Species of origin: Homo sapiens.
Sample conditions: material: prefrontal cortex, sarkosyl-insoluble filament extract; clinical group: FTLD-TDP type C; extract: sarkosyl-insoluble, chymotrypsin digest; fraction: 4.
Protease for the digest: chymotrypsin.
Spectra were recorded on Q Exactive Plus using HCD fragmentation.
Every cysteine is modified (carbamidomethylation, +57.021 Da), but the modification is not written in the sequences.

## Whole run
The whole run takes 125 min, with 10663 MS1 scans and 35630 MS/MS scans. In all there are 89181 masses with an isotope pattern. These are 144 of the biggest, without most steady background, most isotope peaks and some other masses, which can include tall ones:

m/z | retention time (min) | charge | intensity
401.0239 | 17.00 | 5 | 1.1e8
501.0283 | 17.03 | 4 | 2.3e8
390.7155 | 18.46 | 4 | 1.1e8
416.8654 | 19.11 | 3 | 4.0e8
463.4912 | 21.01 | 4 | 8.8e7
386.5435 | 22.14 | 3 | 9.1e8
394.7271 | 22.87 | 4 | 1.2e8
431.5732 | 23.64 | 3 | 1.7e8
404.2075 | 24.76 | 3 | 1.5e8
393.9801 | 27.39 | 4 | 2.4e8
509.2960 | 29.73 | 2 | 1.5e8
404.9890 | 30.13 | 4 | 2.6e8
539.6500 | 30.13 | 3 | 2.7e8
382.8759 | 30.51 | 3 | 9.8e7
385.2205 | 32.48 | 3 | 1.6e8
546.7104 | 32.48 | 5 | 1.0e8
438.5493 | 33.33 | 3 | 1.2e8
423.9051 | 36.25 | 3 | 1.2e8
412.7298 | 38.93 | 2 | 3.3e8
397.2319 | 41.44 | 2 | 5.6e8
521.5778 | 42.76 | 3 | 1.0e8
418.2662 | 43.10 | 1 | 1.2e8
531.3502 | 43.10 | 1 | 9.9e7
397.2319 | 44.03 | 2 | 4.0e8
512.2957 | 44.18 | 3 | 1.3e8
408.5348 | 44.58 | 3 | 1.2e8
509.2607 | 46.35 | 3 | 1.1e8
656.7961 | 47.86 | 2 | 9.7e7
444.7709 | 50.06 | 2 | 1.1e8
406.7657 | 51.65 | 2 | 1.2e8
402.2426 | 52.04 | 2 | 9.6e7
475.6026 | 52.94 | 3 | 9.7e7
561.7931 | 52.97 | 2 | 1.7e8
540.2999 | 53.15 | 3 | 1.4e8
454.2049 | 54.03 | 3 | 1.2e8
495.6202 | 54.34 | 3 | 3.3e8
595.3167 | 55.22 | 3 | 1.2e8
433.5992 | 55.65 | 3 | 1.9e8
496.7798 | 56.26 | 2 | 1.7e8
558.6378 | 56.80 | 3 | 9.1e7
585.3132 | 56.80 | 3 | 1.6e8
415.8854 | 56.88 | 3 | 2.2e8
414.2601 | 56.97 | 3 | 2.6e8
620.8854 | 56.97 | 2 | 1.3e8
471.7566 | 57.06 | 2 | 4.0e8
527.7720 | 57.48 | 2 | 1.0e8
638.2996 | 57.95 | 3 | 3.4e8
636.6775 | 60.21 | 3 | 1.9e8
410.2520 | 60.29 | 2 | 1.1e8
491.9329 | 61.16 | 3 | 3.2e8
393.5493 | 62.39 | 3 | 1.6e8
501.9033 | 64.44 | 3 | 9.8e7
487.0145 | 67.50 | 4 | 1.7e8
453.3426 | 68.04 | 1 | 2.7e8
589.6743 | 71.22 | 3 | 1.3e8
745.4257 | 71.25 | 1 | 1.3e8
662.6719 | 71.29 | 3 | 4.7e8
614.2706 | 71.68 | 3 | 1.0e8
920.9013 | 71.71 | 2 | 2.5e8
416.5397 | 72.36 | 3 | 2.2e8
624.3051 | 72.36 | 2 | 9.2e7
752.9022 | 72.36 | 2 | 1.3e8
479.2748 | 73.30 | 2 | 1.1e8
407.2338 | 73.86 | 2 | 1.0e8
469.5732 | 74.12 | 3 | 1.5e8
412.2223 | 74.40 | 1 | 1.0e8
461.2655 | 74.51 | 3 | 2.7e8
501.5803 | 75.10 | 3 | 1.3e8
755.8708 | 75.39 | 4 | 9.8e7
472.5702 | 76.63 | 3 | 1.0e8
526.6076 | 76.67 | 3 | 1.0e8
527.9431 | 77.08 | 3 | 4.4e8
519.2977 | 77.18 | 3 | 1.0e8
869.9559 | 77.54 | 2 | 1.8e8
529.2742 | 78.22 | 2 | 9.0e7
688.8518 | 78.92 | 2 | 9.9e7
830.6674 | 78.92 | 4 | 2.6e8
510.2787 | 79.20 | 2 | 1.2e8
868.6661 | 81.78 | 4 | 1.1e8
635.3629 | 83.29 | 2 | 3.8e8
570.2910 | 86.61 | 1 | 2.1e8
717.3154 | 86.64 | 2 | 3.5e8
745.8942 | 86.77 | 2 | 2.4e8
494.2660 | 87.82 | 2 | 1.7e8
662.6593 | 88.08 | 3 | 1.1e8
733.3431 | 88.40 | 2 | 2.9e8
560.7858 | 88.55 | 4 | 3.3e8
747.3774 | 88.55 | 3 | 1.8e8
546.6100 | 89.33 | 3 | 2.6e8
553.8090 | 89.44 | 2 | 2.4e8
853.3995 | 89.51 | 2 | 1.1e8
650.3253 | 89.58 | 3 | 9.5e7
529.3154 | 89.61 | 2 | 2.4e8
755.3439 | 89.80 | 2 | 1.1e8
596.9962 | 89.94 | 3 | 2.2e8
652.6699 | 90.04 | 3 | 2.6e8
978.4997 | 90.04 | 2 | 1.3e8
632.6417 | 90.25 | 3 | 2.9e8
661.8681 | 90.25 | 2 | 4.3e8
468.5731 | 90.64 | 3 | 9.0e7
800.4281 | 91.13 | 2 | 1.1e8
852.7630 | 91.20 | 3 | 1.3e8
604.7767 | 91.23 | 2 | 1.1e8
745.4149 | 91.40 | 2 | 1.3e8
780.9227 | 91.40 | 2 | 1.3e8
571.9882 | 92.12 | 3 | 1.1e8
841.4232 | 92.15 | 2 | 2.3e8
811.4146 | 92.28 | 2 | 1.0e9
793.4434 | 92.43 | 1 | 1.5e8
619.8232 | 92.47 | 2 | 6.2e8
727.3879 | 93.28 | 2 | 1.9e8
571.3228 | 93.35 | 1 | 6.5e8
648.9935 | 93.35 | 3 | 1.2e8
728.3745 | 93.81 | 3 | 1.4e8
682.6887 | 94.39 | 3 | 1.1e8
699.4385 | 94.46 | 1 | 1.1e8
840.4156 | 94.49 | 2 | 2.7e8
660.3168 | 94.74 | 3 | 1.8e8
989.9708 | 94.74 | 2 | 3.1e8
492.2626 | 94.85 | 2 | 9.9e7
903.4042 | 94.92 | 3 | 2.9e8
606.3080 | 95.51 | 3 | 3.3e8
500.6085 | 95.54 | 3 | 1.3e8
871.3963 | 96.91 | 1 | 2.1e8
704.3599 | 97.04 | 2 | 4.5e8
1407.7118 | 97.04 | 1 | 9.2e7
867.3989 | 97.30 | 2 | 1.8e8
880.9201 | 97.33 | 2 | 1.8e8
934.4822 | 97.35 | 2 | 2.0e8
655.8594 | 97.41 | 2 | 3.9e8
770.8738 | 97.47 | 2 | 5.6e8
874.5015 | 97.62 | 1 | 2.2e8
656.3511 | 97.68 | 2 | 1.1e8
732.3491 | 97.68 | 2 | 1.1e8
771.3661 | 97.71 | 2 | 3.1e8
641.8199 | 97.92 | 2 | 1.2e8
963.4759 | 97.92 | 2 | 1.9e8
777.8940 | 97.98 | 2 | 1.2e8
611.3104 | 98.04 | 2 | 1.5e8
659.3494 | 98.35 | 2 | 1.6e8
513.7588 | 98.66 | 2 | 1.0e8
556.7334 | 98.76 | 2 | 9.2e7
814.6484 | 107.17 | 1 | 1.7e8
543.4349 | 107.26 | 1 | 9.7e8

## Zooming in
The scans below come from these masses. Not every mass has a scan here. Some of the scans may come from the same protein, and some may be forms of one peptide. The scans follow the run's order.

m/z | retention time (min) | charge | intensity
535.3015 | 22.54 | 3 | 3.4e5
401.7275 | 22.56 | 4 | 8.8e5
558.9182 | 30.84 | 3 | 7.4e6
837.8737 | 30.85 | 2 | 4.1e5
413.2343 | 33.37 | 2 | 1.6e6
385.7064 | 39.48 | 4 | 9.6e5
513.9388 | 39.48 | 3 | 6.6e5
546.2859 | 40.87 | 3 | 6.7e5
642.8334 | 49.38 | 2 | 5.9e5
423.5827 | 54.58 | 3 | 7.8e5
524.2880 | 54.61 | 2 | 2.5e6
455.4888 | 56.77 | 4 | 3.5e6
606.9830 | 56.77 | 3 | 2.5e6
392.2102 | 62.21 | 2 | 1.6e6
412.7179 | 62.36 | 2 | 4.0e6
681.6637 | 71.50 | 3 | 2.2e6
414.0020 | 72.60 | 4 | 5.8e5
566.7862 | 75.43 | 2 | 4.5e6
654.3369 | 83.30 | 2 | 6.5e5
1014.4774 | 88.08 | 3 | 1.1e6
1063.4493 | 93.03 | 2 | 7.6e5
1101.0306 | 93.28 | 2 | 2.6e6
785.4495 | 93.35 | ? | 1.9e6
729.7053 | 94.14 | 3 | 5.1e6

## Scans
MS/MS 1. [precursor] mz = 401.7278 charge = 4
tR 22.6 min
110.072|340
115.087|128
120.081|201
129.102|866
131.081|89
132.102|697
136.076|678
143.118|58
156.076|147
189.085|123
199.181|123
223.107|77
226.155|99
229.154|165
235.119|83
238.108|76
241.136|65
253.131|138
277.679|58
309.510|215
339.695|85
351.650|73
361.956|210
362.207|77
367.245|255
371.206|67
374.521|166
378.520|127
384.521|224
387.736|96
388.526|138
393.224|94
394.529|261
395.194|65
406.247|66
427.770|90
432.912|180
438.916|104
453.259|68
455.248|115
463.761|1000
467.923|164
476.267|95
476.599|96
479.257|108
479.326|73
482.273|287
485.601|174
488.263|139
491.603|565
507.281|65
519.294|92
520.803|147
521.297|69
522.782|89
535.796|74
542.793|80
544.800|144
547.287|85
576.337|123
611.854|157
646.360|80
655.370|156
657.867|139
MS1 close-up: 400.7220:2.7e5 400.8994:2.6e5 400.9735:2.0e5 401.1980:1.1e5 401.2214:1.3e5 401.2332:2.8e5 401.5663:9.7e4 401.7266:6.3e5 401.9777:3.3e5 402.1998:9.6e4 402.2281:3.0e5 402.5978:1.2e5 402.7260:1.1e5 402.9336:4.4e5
Peptide candidates:
1. RQLREKDPKYSAL - high
Fragment matches: y_1 = 132.102; immonium Y = 136.076; b_4++ = 277.679; b_7+++ = 309.510; y_6++ = 339.695; b_6++ = 406.247; b_10+++ = 438.916; b_7-NH3++ = 455.248; b_7++ = 463.761; b_11+++ = 467.923; b_12+++ = 491.603; internal PKYSA = 547.287; b_9++ = 576.337; b_10++ = 657.867

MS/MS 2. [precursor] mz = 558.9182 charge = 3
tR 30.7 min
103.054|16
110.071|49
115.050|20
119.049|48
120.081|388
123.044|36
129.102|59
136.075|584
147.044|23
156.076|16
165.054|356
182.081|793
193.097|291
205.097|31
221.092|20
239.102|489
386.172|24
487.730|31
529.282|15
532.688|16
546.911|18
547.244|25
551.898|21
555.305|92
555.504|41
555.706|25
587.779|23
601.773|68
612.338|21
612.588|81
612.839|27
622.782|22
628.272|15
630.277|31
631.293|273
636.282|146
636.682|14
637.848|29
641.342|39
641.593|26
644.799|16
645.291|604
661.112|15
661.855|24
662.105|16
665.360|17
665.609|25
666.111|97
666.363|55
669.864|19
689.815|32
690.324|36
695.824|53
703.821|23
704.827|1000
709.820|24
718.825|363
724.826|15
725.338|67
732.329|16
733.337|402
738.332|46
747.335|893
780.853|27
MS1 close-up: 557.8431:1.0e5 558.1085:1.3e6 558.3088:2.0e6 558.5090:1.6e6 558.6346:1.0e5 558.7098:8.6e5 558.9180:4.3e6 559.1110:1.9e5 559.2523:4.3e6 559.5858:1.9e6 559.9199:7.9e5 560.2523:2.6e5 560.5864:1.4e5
Peptide candidates:
1. GGGSSRVCGRGGGGSFGY - fairly high
Fragment matches: b_2 = 115.050; immonium F = 120.081; immonium Y = 136.075; y_1 = 182.081; internal FG = 205.097; y_2-H2O = 221.092; y_2 = 239.102; y_3 = 386.172; b_10++ = 487.730; b_14++ = 601.773; b_15-H2O++ = 636.282; b_15++ = 645.291; b_16-H2O++ = 709.820; b_16++ = 718.825; b_17-H2O++ = 738.332; b_17++ = 747.335; y_16++ = 780.853

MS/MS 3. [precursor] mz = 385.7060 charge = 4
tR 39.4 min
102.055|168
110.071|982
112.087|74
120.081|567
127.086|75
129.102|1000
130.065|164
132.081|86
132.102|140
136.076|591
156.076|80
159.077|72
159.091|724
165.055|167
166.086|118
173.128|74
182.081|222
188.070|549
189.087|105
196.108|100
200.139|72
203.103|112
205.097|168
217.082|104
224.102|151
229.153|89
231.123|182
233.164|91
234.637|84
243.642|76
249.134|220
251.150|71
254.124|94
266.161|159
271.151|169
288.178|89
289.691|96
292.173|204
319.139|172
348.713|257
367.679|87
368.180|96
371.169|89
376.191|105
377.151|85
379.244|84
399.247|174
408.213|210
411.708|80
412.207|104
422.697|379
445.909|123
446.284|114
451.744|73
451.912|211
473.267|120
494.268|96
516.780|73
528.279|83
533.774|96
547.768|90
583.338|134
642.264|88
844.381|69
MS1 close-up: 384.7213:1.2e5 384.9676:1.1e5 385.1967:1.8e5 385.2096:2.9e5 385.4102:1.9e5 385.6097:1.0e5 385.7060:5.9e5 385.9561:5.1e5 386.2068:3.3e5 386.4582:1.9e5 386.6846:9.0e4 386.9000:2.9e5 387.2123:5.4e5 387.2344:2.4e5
Peptide candidates:
1. RNKSNEDLHKLW - high
Fragment matches: immonium E = 102.055; immonium H = 110.071; immonium R-NH3 = 112.087; immonium W = 159.091; y_1 = 205.097; b_4-H2O++ = 234.637; b_4++ = 243.642; b_2-NH3 = 254.124; b_2 = 271.151; y_4++ = 292.173; y_5++ = 348.713; internal LHK = 379.244; b_3 = 399.247; b_10+++ = 408.213; b_7++ = 422.697; b_11+++ = 445.909; internal DLHK = 494.268; b_9++ = 547.768; y_4 = 583.338; b_7 = 844.381

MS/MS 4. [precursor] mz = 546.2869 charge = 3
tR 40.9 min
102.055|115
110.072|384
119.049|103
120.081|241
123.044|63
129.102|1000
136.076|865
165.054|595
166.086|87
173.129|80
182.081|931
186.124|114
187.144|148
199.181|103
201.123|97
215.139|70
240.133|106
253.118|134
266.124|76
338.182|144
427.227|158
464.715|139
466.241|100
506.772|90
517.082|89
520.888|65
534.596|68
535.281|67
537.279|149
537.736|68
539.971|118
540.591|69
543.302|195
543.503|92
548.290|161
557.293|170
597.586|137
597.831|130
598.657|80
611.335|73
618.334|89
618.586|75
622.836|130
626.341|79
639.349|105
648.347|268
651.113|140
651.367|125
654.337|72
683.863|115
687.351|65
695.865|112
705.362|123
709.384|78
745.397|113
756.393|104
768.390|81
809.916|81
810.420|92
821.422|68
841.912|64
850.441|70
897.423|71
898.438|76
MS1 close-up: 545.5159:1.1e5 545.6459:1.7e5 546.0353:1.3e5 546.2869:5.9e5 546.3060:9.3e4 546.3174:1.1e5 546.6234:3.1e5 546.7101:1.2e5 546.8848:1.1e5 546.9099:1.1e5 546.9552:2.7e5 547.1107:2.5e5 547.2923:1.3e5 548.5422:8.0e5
Peptide candidates:
1. TVHQAPVAAHTVTAAY - high
Fragment matches: immonium H = 110.072; immonium Y = 136.076; a_2 = 173.129; y_1 = 182.081; b_2 = 201.123; y_2 = 253.118; b_3 = 338.182; b_4 = 466.241; b_10++ = 506.772; b_5 = 537.279; b_11-H2O++ = 548.290; b_11++ = 557.293; b_13-H2O++ = 648.347; b_14-H2O++ = 683.863

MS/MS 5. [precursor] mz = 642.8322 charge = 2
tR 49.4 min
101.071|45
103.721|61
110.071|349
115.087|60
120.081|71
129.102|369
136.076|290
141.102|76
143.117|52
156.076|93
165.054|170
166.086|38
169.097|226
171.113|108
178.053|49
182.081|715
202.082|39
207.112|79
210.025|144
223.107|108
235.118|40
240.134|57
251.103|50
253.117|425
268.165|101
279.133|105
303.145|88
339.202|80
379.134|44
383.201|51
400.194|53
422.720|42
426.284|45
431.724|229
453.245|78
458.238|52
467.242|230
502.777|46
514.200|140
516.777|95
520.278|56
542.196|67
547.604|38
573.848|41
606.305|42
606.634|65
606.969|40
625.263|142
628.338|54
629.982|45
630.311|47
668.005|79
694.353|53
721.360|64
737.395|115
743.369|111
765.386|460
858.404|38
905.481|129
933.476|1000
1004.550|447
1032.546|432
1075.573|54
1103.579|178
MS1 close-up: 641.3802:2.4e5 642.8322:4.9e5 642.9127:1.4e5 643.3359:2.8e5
Peptide candidates:
1. SYVRSTAPAVAY - high
Fragment matches: immonium Y = 136.076; internal AP-CO = 141.102; internal AV-CO = 143.117; internal AP = 169.097; internal AV = 171.113; y_1 = 182.081; a_2 = 223.107; internal APA = 240.134; b_2 = 251.103; y_2 = 253.117; internal PAV = 268.165; internal APAV = 339.202; b_7++ = 383.201; b_8-H2O++ = 422.720; b_8++ = 431.724; b_9-H2O++ = 458.238; b_9++ = 467.242; b_10++ = 516.777; y_5 = 520.278; b_6 = 694.353; a_7 = 737.395; b_7 = 765.386; a_9 = 905.481; b_9 = 933.476; a_10 = 1004.550; b_10 = 1032.546; b_11 = 1103.579

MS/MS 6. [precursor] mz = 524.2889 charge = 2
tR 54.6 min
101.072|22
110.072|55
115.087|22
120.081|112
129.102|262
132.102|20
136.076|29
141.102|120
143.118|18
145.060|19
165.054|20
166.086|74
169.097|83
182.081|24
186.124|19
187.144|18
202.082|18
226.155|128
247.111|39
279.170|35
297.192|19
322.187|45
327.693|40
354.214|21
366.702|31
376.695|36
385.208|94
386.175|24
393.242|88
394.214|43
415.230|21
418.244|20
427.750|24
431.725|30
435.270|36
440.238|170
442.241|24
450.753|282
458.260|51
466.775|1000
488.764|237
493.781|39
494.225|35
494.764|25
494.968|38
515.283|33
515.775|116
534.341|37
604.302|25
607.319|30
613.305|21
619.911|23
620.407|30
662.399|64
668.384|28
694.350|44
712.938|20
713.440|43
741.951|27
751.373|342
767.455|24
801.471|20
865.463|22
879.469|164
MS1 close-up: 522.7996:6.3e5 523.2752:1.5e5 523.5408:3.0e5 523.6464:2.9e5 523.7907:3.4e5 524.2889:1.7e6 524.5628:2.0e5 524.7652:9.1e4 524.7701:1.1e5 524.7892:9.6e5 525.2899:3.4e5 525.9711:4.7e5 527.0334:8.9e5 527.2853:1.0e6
Peptide candidates: none found

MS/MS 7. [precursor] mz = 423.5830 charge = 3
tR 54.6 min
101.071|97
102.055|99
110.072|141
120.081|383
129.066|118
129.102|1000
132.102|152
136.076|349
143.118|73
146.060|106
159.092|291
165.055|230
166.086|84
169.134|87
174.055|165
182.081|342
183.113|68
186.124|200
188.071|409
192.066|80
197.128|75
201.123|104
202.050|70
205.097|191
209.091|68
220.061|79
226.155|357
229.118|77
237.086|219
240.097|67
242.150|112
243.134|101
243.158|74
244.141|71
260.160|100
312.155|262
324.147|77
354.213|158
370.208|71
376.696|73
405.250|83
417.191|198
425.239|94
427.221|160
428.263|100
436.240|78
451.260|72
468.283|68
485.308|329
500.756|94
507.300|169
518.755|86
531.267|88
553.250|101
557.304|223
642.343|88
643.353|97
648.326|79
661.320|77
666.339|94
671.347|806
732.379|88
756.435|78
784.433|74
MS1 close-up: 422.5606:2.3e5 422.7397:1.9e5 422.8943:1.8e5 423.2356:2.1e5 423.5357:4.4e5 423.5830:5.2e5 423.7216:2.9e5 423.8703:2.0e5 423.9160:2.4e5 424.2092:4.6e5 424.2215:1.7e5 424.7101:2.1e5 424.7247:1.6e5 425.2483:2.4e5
Peptide candidates:
1. SRIAENLPKQL - high
Fragment matches: immonium Q = 101.071; immonium E = 102.055; y_1 = 132.102; y_2-H2O = 242.150; y_2-NH3 = 243.134; y_4++ = 243.158; b_2 = 244.141; y_2 = 260.160; internal PKQ = 354.213; b_4 = 428.263; y_4-NH3 = 468.283; y_4 = 485.308; b_5 = 557.304; a_6 = 643.353; b_6 = 671.347; a_7 = 756.435; b_7 = 784.433

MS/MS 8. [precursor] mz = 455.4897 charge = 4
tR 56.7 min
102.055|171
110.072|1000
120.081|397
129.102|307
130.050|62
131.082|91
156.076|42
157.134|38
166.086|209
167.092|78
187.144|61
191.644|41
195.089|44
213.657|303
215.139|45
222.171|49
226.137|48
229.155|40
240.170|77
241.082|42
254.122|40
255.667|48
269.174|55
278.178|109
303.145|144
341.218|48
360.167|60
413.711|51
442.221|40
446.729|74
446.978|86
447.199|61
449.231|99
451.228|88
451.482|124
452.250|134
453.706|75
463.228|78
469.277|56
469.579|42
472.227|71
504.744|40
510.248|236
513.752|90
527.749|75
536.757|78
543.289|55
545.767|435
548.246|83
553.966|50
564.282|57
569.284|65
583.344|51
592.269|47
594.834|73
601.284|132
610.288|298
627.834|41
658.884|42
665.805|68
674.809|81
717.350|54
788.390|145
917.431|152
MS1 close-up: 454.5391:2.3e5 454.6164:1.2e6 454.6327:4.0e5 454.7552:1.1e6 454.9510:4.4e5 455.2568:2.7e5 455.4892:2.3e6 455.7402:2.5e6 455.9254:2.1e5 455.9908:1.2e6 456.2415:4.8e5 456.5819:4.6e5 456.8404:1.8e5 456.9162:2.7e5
Peptide candidates:
1. KKTLEEAIRSDTSGHF - high
Fragment matches: immonium E = 102.055; immonium H = 110.072; immonium F = 120.081; b_2++ = 129.102; y_1 = 166.086; internal GH-CO = 167.092; internal TL-CO = 187.144; internal GH = 195.089; internal TL = 215.139; b_2-NH3 = 240.170; y_2 = 303.145; b_3-NH3 = 341.218; y_3 = 360.167; y_4 = 447.199; precursor-NH3++++ = 451.228; precursor-NH3++++ M+1 = 451.482; y_8++ = 453.706; y_9++ = 510.248; y_10-H2O++ = 536.757; y_10++ = 545.767; y_5 = 548.246; y_15+++ = 564.282; b_5-NH3 = 583.344; y_11-H2O++ = 601.284; y_11++ = 610.288; b_11-NH3++ = 627.834; y_12-H2O++ = 665.805; y_12++ = 674.809

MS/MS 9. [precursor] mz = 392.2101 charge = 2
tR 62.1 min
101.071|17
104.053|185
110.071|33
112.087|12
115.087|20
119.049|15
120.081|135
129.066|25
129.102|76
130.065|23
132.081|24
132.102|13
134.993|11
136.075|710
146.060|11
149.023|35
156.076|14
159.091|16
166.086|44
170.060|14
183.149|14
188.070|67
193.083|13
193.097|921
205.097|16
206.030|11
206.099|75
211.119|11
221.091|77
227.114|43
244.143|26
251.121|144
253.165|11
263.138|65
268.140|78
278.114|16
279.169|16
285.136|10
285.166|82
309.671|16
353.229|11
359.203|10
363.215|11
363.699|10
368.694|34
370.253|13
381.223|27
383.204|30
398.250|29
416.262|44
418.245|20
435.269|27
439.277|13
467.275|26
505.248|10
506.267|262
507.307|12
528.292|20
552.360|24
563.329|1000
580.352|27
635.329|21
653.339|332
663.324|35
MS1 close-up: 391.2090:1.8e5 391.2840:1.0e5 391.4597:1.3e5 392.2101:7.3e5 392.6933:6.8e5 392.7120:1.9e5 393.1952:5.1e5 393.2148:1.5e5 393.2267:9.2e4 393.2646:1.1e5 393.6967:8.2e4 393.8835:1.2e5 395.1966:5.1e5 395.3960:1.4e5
Peptide candidates:
1. GYGARLF - high
Fragment matches: internal GA-CO = 101.071; immonium R-NH3 = 112.087; immonium F = 120.081; internal GA = 129.066; immonium Y = 136.075; y_1 = 166.086; a_2 = 193.097; b_2 = 221.091; b_3 = 278.114; y_2 = 279.169; internal GAR = 285.166; b_6++ = 309.671; y_6++ = 363.699; precursor-H2O++ = 383.204; internal GARL = 398.250; y_3-NH3 = 418.245; y_3 = 435.269; b_5 = 505.248; y_5 = 563.329

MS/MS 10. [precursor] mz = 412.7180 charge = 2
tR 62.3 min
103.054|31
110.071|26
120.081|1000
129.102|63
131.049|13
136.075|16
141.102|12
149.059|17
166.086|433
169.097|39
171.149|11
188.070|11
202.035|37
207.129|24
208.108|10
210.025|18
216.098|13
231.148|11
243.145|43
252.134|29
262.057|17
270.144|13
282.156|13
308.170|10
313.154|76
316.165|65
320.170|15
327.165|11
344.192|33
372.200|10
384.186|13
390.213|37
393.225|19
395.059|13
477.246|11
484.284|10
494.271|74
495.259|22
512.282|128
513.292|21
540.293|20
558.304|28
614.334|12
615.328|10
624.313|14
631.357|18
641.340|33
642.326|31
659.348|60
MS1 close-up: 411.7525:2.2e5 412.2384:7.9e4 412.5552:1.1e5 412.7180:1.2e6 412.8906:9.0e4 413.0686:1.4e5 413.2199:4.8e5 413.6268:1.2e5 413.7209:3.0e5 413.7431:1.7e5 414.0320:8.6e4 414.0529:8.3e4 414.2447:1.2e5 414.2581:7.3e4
Peptide candidates:
1. KNTPAFF - high
Fragment matches: immonium F = 120.081; internal PA-CO = 141.102; y_1 = 166.086; internal PA = 169.097; internal NT = 216.098; b_2 = 243.145; internal TPA-H2O = 252.134; internal TPA = 270.144; y_2 = 313.154; internal PAF = 316.165; b_3-NH3 = 327.165; b_3 = 344.192; internal NTPA = 384.186; a_5 = 484.284; b_5-H2O = 494.271; b_5-NH3 = 495.259; b_5 = 512.282; a_6 = 631.357; b_6-H2O = 641.340; b_6-NH3 = 642.326; b_6 = 659.348

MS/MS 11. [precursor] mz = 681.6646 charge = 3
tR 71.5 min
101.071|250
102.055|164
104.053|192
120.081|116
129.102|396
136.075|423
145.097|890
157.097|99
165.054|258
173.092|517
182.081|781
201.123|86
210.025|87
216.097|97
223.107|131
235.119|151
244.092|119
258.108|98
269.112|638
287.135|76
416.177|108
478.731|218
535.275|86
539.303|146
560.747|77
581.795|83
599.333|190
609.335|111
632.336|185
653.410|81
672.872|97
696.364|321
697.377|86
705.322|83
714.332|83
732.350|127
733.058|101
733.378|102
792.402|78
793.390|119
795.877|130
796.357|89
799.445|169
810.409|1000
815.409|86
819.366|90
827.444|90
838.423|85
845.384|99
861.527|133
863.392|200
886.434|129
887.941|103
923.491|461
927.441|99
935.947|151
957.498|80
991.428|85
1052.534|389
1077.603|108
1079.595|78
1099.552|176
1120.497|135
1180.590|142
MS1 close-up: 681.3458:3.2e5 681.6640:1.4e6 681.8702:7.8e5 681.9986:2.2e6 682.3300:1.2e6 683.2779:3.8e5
Peptide candidates:
1. TANEKSTMQELNSRLASY - high
Fragment matches: immonium Q = 101.071; immonium E = 102.055; immonium M = 104.053; immonium Y = 136.075; a_2 = 145.097; b_2 = 173.092; y_1 = 182.081; internal NE-CO = 216.097; internal NE = 244.092; internal QE = 258.108; y_2 = 269.112; b_3 = 287.135; b_4 = 416.177; b_10++ = 560.747; y_10-H2O++ = 581.795; y_5 = 609.335; y_6 = 696.364; b_7-H2O = 714.332; b_7 = 732.350; y_7-H2O = 792.402; y_7-NH3 = 793.390; b_14++ = 795.877; y_7 = 810.409; b_8-H2O = 845.384; b_8 = 863.392; b_16++ = 887.941; y_8 = 923.491; y_16-NH3++ = 927.441; y_16++ = 935.947; y_9 = 1052.534; b_10 = 1120.497; y_10 = 1180.590

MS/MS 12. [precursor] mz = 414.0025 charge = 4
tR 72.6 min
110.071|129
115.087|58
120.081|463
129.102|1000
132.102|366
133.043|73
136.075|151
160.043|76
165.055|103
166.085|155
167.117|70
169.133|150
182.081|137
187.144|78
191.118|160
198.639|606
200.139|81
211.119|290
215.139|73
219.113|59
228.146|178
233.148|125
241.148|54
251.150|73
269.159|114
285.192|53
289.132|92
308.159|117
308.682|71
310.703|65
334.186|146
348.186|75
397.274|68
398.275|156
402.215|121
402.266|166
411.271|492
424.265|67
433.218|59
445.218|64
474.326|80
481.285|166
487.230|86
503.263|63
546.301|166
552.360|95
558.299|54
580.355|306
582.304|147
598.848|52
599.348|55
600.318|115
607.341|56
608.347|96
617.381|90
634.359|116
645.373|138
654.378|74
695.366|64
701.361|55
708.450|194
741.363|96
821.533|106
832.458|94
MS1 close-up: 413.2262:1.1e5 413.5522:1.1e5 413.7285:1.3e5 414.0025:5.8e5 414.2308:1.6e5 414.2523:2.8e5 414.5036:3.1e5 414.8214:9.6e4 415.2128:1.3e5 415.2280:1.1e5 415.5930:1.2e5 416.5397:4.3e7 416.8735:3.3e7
Peptide candidates:
1. ARPVGVKIPTCKITL - high
Fragment matches: y_1 = 132.102; immonium C(cam) = 133.043; b_2-NH3 = 211.119; y_2-H2O = 215.139; b_2 = 228.146; y_2 = 233.148; b_5++ = 241.148; internal GVK = 285.192; y_5-H2O++ = 308.682; internal GVKI = 398.275; internal CKI = 402.215; b_8-H2O++ = 402.266; b_8++ = 411.271; b_4 = 424.265; y_4 = 474.326; b_5 = 481.285; internal PTCK = 487.230; internal TCKI = 503.263; a_6 = 552.360; b_6 = 580.355; internal PTCKI = 600.318; y_5 = 634.359; b_12-H2O++ = 645.373; b_12++ = 654.378; internal PTCKIT = 701.361; b_7 = 708.450; b_8 = 821.533; y_7 = 832.458

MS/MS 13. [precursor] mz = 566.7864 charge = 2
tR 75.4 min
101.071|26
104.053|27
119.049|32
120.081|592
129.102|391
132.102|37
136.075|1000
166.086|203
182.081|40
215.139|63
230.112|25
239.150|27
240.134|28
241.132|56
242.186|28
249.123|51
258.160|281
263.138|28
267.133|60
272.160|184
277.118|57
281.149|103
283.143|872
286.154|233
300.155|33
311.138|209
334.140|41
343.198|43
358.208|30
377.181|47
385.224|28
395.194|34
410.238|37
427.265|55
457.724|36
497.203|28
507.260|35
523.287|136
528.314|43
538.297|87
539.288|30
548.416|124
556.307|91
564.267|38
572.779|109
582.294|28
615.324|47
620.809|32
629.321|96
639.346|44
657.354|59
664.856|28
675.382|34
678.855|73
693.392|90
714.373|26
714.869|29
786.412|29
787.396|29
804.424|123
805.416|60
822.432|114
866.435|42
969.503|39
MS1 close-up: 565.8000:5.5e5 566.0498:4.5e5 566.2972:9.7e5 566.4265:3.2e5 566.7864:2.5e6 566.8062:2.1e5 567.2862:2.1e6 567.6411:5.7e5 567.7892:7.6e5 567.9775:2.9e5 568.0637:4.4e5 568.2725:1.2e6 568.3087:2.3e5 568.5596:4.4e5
Peptide candidates:
1. YFEGIKQTF - high
Fragment matches: immonium Q = 101.071; immonium F = 120.081; immonium Y = 136.075; y_1 = 166.086; internal QT = 230.112; internal IK = 242.186; y_2-H2O = 249.123; y_2 = 267.133; internal FE = 277.118; a_2 = 283.143; internal EGI = 300.155; b_2 = 311.138; internal FEG = 334.140; internal KQT = 358.208; y_3-H2O = 377.181; y_3 = 395.194; internal GIKQ = 427.265; b_4 = 497.203; y_4 = 523.287; y_6-H2O = 675.382; y_6 = 693.392; y_7-H2O = 804.424; y_7-NH3 = 805.416; y_7 = 822.432; b_7 = 866.435; y_8 = 969.503

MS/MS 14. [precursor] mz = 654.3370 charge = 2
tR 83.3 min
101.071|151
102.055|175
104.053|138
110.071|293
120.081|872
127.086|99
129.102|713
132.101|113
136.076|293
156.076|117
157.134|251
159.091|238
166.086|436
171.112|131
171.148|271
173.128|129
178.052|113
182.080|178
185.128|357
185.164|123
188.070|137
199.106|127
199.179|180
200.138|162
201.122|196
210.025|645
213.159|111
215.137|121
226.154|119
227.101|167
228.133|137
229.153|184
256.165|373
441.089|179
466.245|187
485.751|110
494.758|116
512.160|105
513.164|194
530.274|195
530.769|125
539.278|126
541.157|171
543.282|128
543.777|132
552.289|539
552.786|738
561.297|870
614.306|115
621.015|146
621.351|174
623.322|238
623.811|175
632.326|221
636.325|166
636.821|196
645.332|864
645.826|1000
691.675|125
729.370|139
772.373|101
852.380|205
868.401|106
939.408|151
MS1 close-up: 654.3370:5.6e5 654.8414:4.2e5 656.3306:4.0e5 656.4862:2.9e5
Peptide candidates:
1. ALAISPDSKVCF - medium
Fragment matches: immonium F = 120.081; a_2 = 157.134; y_1 = 166.086; b_2 = 185.128; b_3 = 256.165; precursor-H2O++ = 645.332; precursor-NH3++ = 645.826

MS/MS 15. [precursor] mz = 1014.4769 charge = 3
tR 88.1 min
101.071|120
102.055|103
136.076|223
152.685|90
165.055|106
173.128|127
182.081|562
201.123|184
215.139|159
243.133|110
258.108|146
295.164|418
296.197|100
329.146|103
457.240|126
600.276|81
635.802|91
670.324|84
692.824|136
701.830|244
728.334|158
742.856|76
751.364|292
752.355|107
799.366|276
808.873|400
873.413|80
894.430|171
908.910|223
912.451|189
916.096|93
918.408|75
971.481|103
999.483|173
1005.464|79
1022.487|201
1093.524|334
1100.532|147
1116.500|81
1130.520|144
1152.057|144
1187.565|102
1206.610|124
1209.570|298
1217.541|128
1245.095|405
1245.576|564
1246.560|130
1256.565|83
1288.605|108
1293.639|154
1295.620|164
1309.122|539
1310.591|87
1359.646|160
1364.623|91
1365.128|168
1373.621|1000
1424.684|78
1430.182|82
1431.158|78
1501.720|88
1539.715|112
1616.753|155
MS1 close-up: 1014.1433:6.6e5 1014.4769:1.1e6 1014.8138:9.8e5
Peptide candidates:
1. ISLSQGNRDESTNVDMSLAQRDAQELY selected as M+1 - high
Fragment matches: immonium Q = 101.071; immonium E = 102.055; immonium Y = 136.076; a_2 = 173.128; y_1 = 182.081; b_2 = 201.123; internal EL-CO = 215.139; internal EL = 243.133; internal QE = 258.108; y_2 = 295.164; b_3-H2O = 296.197; internal NVD = 329.146; b_12-H2O++ = 635.802; b_13-H2O++ = 692.824; b_13++ = 701.830; b_14-NH3++ = 742.856; b_14++ = 751.364; b_15++ = 808.873; y_7 = 894.430; b_17-H2O++ = 908.910; b_9 = 971.481; y_8-NH3 = 1005.464; y_8 = 1022.487; y_9 = 1093.524; b_10 = 1100.532; b_21++ = 1152.057; b_11 = 1187.565; y_10 = 1206.610; b_22++ = 1209.570; b_23++ = 1245.095; y_22++ = 1256.565; b_12 = 1288.605; y_11 = 1293.639; b_24++ = 1309.122; b_25-H2O++ = 1364.623; b_25-NH3++ = 1365.128; b_25++ = 1373.621; y_12 = 1424.684; b_26++ = 1430.182; b_14 = 1501.720; y_13 = 1539.715; b_15 = 1616.753

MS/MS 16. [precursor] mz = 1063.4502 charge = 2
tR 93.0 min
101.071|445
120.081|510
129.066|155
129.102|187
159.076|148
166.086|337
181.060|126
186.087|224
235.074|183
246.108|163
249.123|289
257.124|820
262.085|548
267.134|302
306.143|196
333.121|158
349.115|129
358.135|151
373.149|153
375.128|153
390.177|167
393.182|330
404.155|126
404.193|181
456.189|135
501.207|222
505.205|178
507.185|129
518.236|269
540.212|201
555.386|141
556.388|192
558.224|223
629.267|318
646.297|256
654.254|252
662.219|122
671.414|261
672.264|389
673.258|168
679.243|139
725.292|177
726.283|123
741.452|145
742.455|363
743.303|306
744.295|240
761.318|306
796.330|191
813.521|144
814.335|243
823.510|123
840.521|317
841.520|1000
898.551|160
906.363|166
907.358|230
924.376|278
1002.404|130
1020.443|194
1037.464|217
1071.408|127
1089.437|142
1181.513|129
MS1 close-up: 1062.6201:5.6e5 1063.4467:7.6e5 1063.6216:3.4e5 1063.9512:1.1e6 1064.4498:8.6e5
Peptide candidates:
1. AGQFNQDYLSGMAANM[Oxidation]SGTF - high
Fragment matches: a_2 = 101.071; immonium F = 120.081; b_2 = 129.066; internal GT = 159.076; y_1 = 166.086; internal GQ = 186.087; internal M[Oxidation]S = 235.074; internal SGT = 246.108; y_2-H2O = 249.123; b_3 = 257.124; internal NM[Oxidation] = 262.085; y_2 = 267.134; y_3-H2O = 306.143; internal ANM[Oxidation] = 333.121; internal NM[Oxidation]S = 349.115; internal NQD = 358.135; internal QFN = 390.177; y_4-H2O = 393.182; b_4 = 404.193; b_5-NH3 = 501.207; internal FNQD = 505.205; b_5 = 518.236; y_5-H2O = 540.212; y_5 = 558.224; b_6-NH3 = 629.267; b_6 = 646.297; y_6-H2O = 654.254; y_6 = 672.264; y_7-H2O = 725.292; y_7-NH3 = 726.283; y_7 = 743.303; b_7-NH3 = 744.295; b_7 = 761.318; y_8-H2O = 796.330; y_8 = 814.335; b_8-H2O = 906.363; b_8-NH3 = 907.358; b_8 = 924.376; y_10 = 1002.404; b_9-NH3 = 1020.443; b_9 = 1037.464; y_11-H2O = 1071.408; y_11 = 1089.437; b_11 = 1181.513

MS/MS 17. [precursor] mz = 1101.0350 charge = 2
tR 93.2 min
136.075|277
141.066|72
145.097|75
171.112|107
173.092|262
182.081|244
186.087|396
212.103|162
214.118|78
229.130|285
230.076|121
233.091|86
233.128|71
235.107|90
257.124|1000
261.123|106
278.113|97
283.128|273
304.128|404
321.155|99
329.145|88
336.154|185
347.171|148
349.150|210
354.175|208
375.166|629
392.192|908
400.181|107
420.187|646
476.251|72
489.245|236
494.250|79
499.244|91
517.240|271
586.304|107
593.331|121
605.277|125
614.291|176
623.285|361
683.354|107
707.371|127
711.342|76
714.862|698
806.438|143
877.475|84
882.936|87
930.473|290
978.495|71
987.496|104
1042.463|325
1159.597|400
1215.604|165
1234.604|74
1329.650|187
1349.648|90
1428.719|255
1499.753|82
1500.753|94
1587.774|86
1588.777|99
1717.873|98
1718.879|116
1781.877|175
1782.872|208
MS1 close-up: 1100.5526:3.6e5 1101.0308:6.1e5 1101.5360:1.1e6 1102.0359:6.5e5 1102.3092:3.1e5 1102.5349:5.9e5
Peptide candidates:
1. GGAAYPPPPSM[Oxidation]PPIGLDNVATY - fairly high
Fragment matches: immonium Y = 136.075; y_1 = 182.081; b_3 = 186.087; a_4 = 229.130; b_4 = 257.124; y_2 = 283.128; internal DNV = 329.145; y_3-H2O = 336.154; a_5 = 392.192; internal GLDN = 400.181; b_5 = 420.187; internal PPPPS = 476.251; a_6 = 489.245; b_6 = 517.240; internal PPIGLD = 593.331; b_7 = 614.291; internal PPPPSM[Oxidation] = 623.285; a_8 = 683.354; b_8 = 711.342; b_11 = 1042.463; y_11 = 1159.597; b_14 = 1349.648; y_15 = 1587.774; y_15 M+1 = 1588.777; y_17-CH4SO = 1717.873; y_17-CH4SO M+1 = 1718.879; y_17 = 1781.877; y_17 M+1 = 1782.872

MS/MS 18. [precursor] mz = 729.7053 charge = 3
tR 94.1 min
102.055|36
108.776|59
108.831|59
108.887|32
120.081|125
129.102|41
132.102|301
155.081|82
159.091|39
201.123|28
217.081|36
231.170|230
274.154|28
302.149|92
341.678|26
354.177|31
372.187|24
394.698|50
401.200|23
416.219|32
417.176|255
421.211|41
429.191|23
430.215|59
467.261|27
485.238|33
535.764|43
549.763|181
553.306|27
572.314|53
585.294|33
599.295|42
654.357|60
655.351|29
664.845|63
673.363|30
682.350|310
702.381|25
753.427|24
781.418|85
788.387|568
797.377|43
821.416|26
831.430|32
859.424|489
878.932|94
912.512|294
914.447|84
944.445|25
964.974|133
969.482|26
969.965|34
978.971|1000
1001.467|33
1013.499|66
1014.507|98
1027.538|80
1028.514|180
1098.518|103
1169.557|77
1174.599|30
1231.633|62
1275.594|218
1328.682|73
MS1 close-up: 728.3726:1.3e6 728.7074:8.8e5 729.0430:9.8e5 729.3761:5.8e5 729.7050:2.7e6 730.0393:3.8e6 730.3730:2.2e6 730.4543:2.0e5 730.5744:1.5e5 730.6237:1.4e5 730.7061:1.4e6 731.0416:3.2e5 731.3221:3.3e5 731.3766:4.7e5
Peptide candidates:
1. GSRGTITDAPGFDPLRDAEVL - high
Fragment matches: immonium E = 102.055; immonium F = 120.081; y_1 = 132.102; internal PG = 155.081; internal TD = 217.081; y_2 = 231.170; internal PGF = 302.149; b_8++ = 394.698; internal ITDA = 401.200; internal PGFD = 417.176; b_9-H2O++ = 421.211; b_9++ = 430.215; internal PLRDA = 553.306; b_6 = 572.314; b_7-H2O = 655.351; y_12++ = 664.845; b_7 = 673.363; internal PLRDAE = 682.350; y_6 = 702.381; b_8 = 788.387; b_16++ = 821.416; a_9 = 831.430; b_9 = 859.424; b_17++ = 878.932; y_8 = 912.512; b_18++ = 914.447; b_19-H2O++ = 969.965; b_19++ = 978.971; b_11 = 1013.499; y_9 = 1027.538; b_20++ = 1028.514; y_10 = 1174.599; y_11 = 1231.633; b_13 = 1275.594; y_12 = 1328.682

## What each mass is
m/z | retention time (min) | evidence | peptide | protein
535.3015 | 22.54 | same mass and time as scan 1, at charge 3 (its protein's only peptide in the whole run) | RQLREKDPKYSAL | TMEM205 (rests on one peptide)
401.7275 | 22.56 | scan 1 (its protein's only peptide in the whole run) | RQLREKDPKYSAL | TMEM205 (rests on one peptide)
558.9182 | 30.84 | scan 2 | GGGSSRVCGRGGGGSFGY | KRT9 (or a close relative), a contaminant
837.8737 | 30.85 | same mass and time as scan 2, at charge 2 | GGGSSRVCGRGGGGSFGY | KRT9 (or a close relative), a contaminant
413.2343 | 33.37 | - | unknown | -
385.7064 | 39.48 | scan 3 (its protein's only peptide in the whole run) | RNKSNEDLHKLW | MRPL47 (rests on one peptide)
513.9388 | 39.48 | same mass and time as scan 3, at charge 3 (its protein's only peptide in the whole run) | RNKSNEDLHKLW | MRPL47 (rests on one peptide)
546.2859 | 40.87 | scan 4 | TVHQAPVAAHTVTAAY | ZFR
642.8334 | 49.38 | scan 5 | SYVRSTAPAVAY | ZFR
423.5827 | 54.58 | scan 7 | SRIAENLPKQL | ZFR
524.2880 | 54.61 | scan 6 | unknown | -
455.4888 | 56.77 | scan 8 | KKTLEEAIRSDTSGHF | ANXA11
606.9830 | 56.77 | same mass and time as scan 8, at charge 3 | KKTLEEAIRSDTSGHF | ANXA11
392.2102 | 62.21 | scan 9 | GYGARLF | AHSA1
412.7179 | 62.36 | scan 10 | KNTPAFF | ANXA11
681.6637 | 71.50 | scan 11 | TANEKSTMQELNSRLASY | KRT9 (or a close relative), a contaminant
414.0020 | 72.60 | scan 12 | ARPVGVKIPTCKITL | AHSA1
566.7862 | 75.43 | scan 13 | YFEGIKQTF | AHSA1
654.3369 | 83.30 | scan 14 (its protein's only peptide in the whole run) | ALAISPDSKVCF (uncertain) | TLE1 (or a close relative), if the peptide is right (rests on one peptide)
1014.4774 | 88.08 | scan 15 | ISLSQGNRDESTNVDMSLAQRDAQELY selected as M+1 | ANXA11
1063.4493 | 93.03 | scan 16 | AGQFNQDYLSGMAANM[Oxidation]SGTF | ANXA11
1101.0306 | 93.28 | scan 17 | GGAAYPPPPSM[Oxidation]PPIGLDNVATY | ANXA11
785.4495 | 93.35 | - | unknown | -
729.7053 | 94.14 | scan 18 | GSRGTITDAPGFDPLRDAEVL | ANXA11

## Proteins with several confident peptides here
- Scans 2 and 11: 2 peptides of Keratin, type I cytoskeletal 9 (KRT9, P35527), a common contaminant. These scans cover residues 54-71 and 150-167 of its 623 residues.
- Scans 4, 5 and 7: 3 peptides of Zinc finger RNA-binding protein (ZFR, Q96KR1). These scans cover residues 65-80, 144-155 and 822-832 of its 1074 residues.
- Scans 8, 10, 15, 16, 17 and 18: 6 peptides of Annexin A11 (ANXA11, P50995). These scans cover residues 24-65, 189-209, 319-334, 339-365 and 430-436 of its 505 residues.
- Scans 9, 12 and 13: 3 peptides of Activator of 90 kDa heat shock protein ATPase homolog 1 (AHSA1, O95433). These scans cover residues 197-211 and 323-338 of its 338 residues.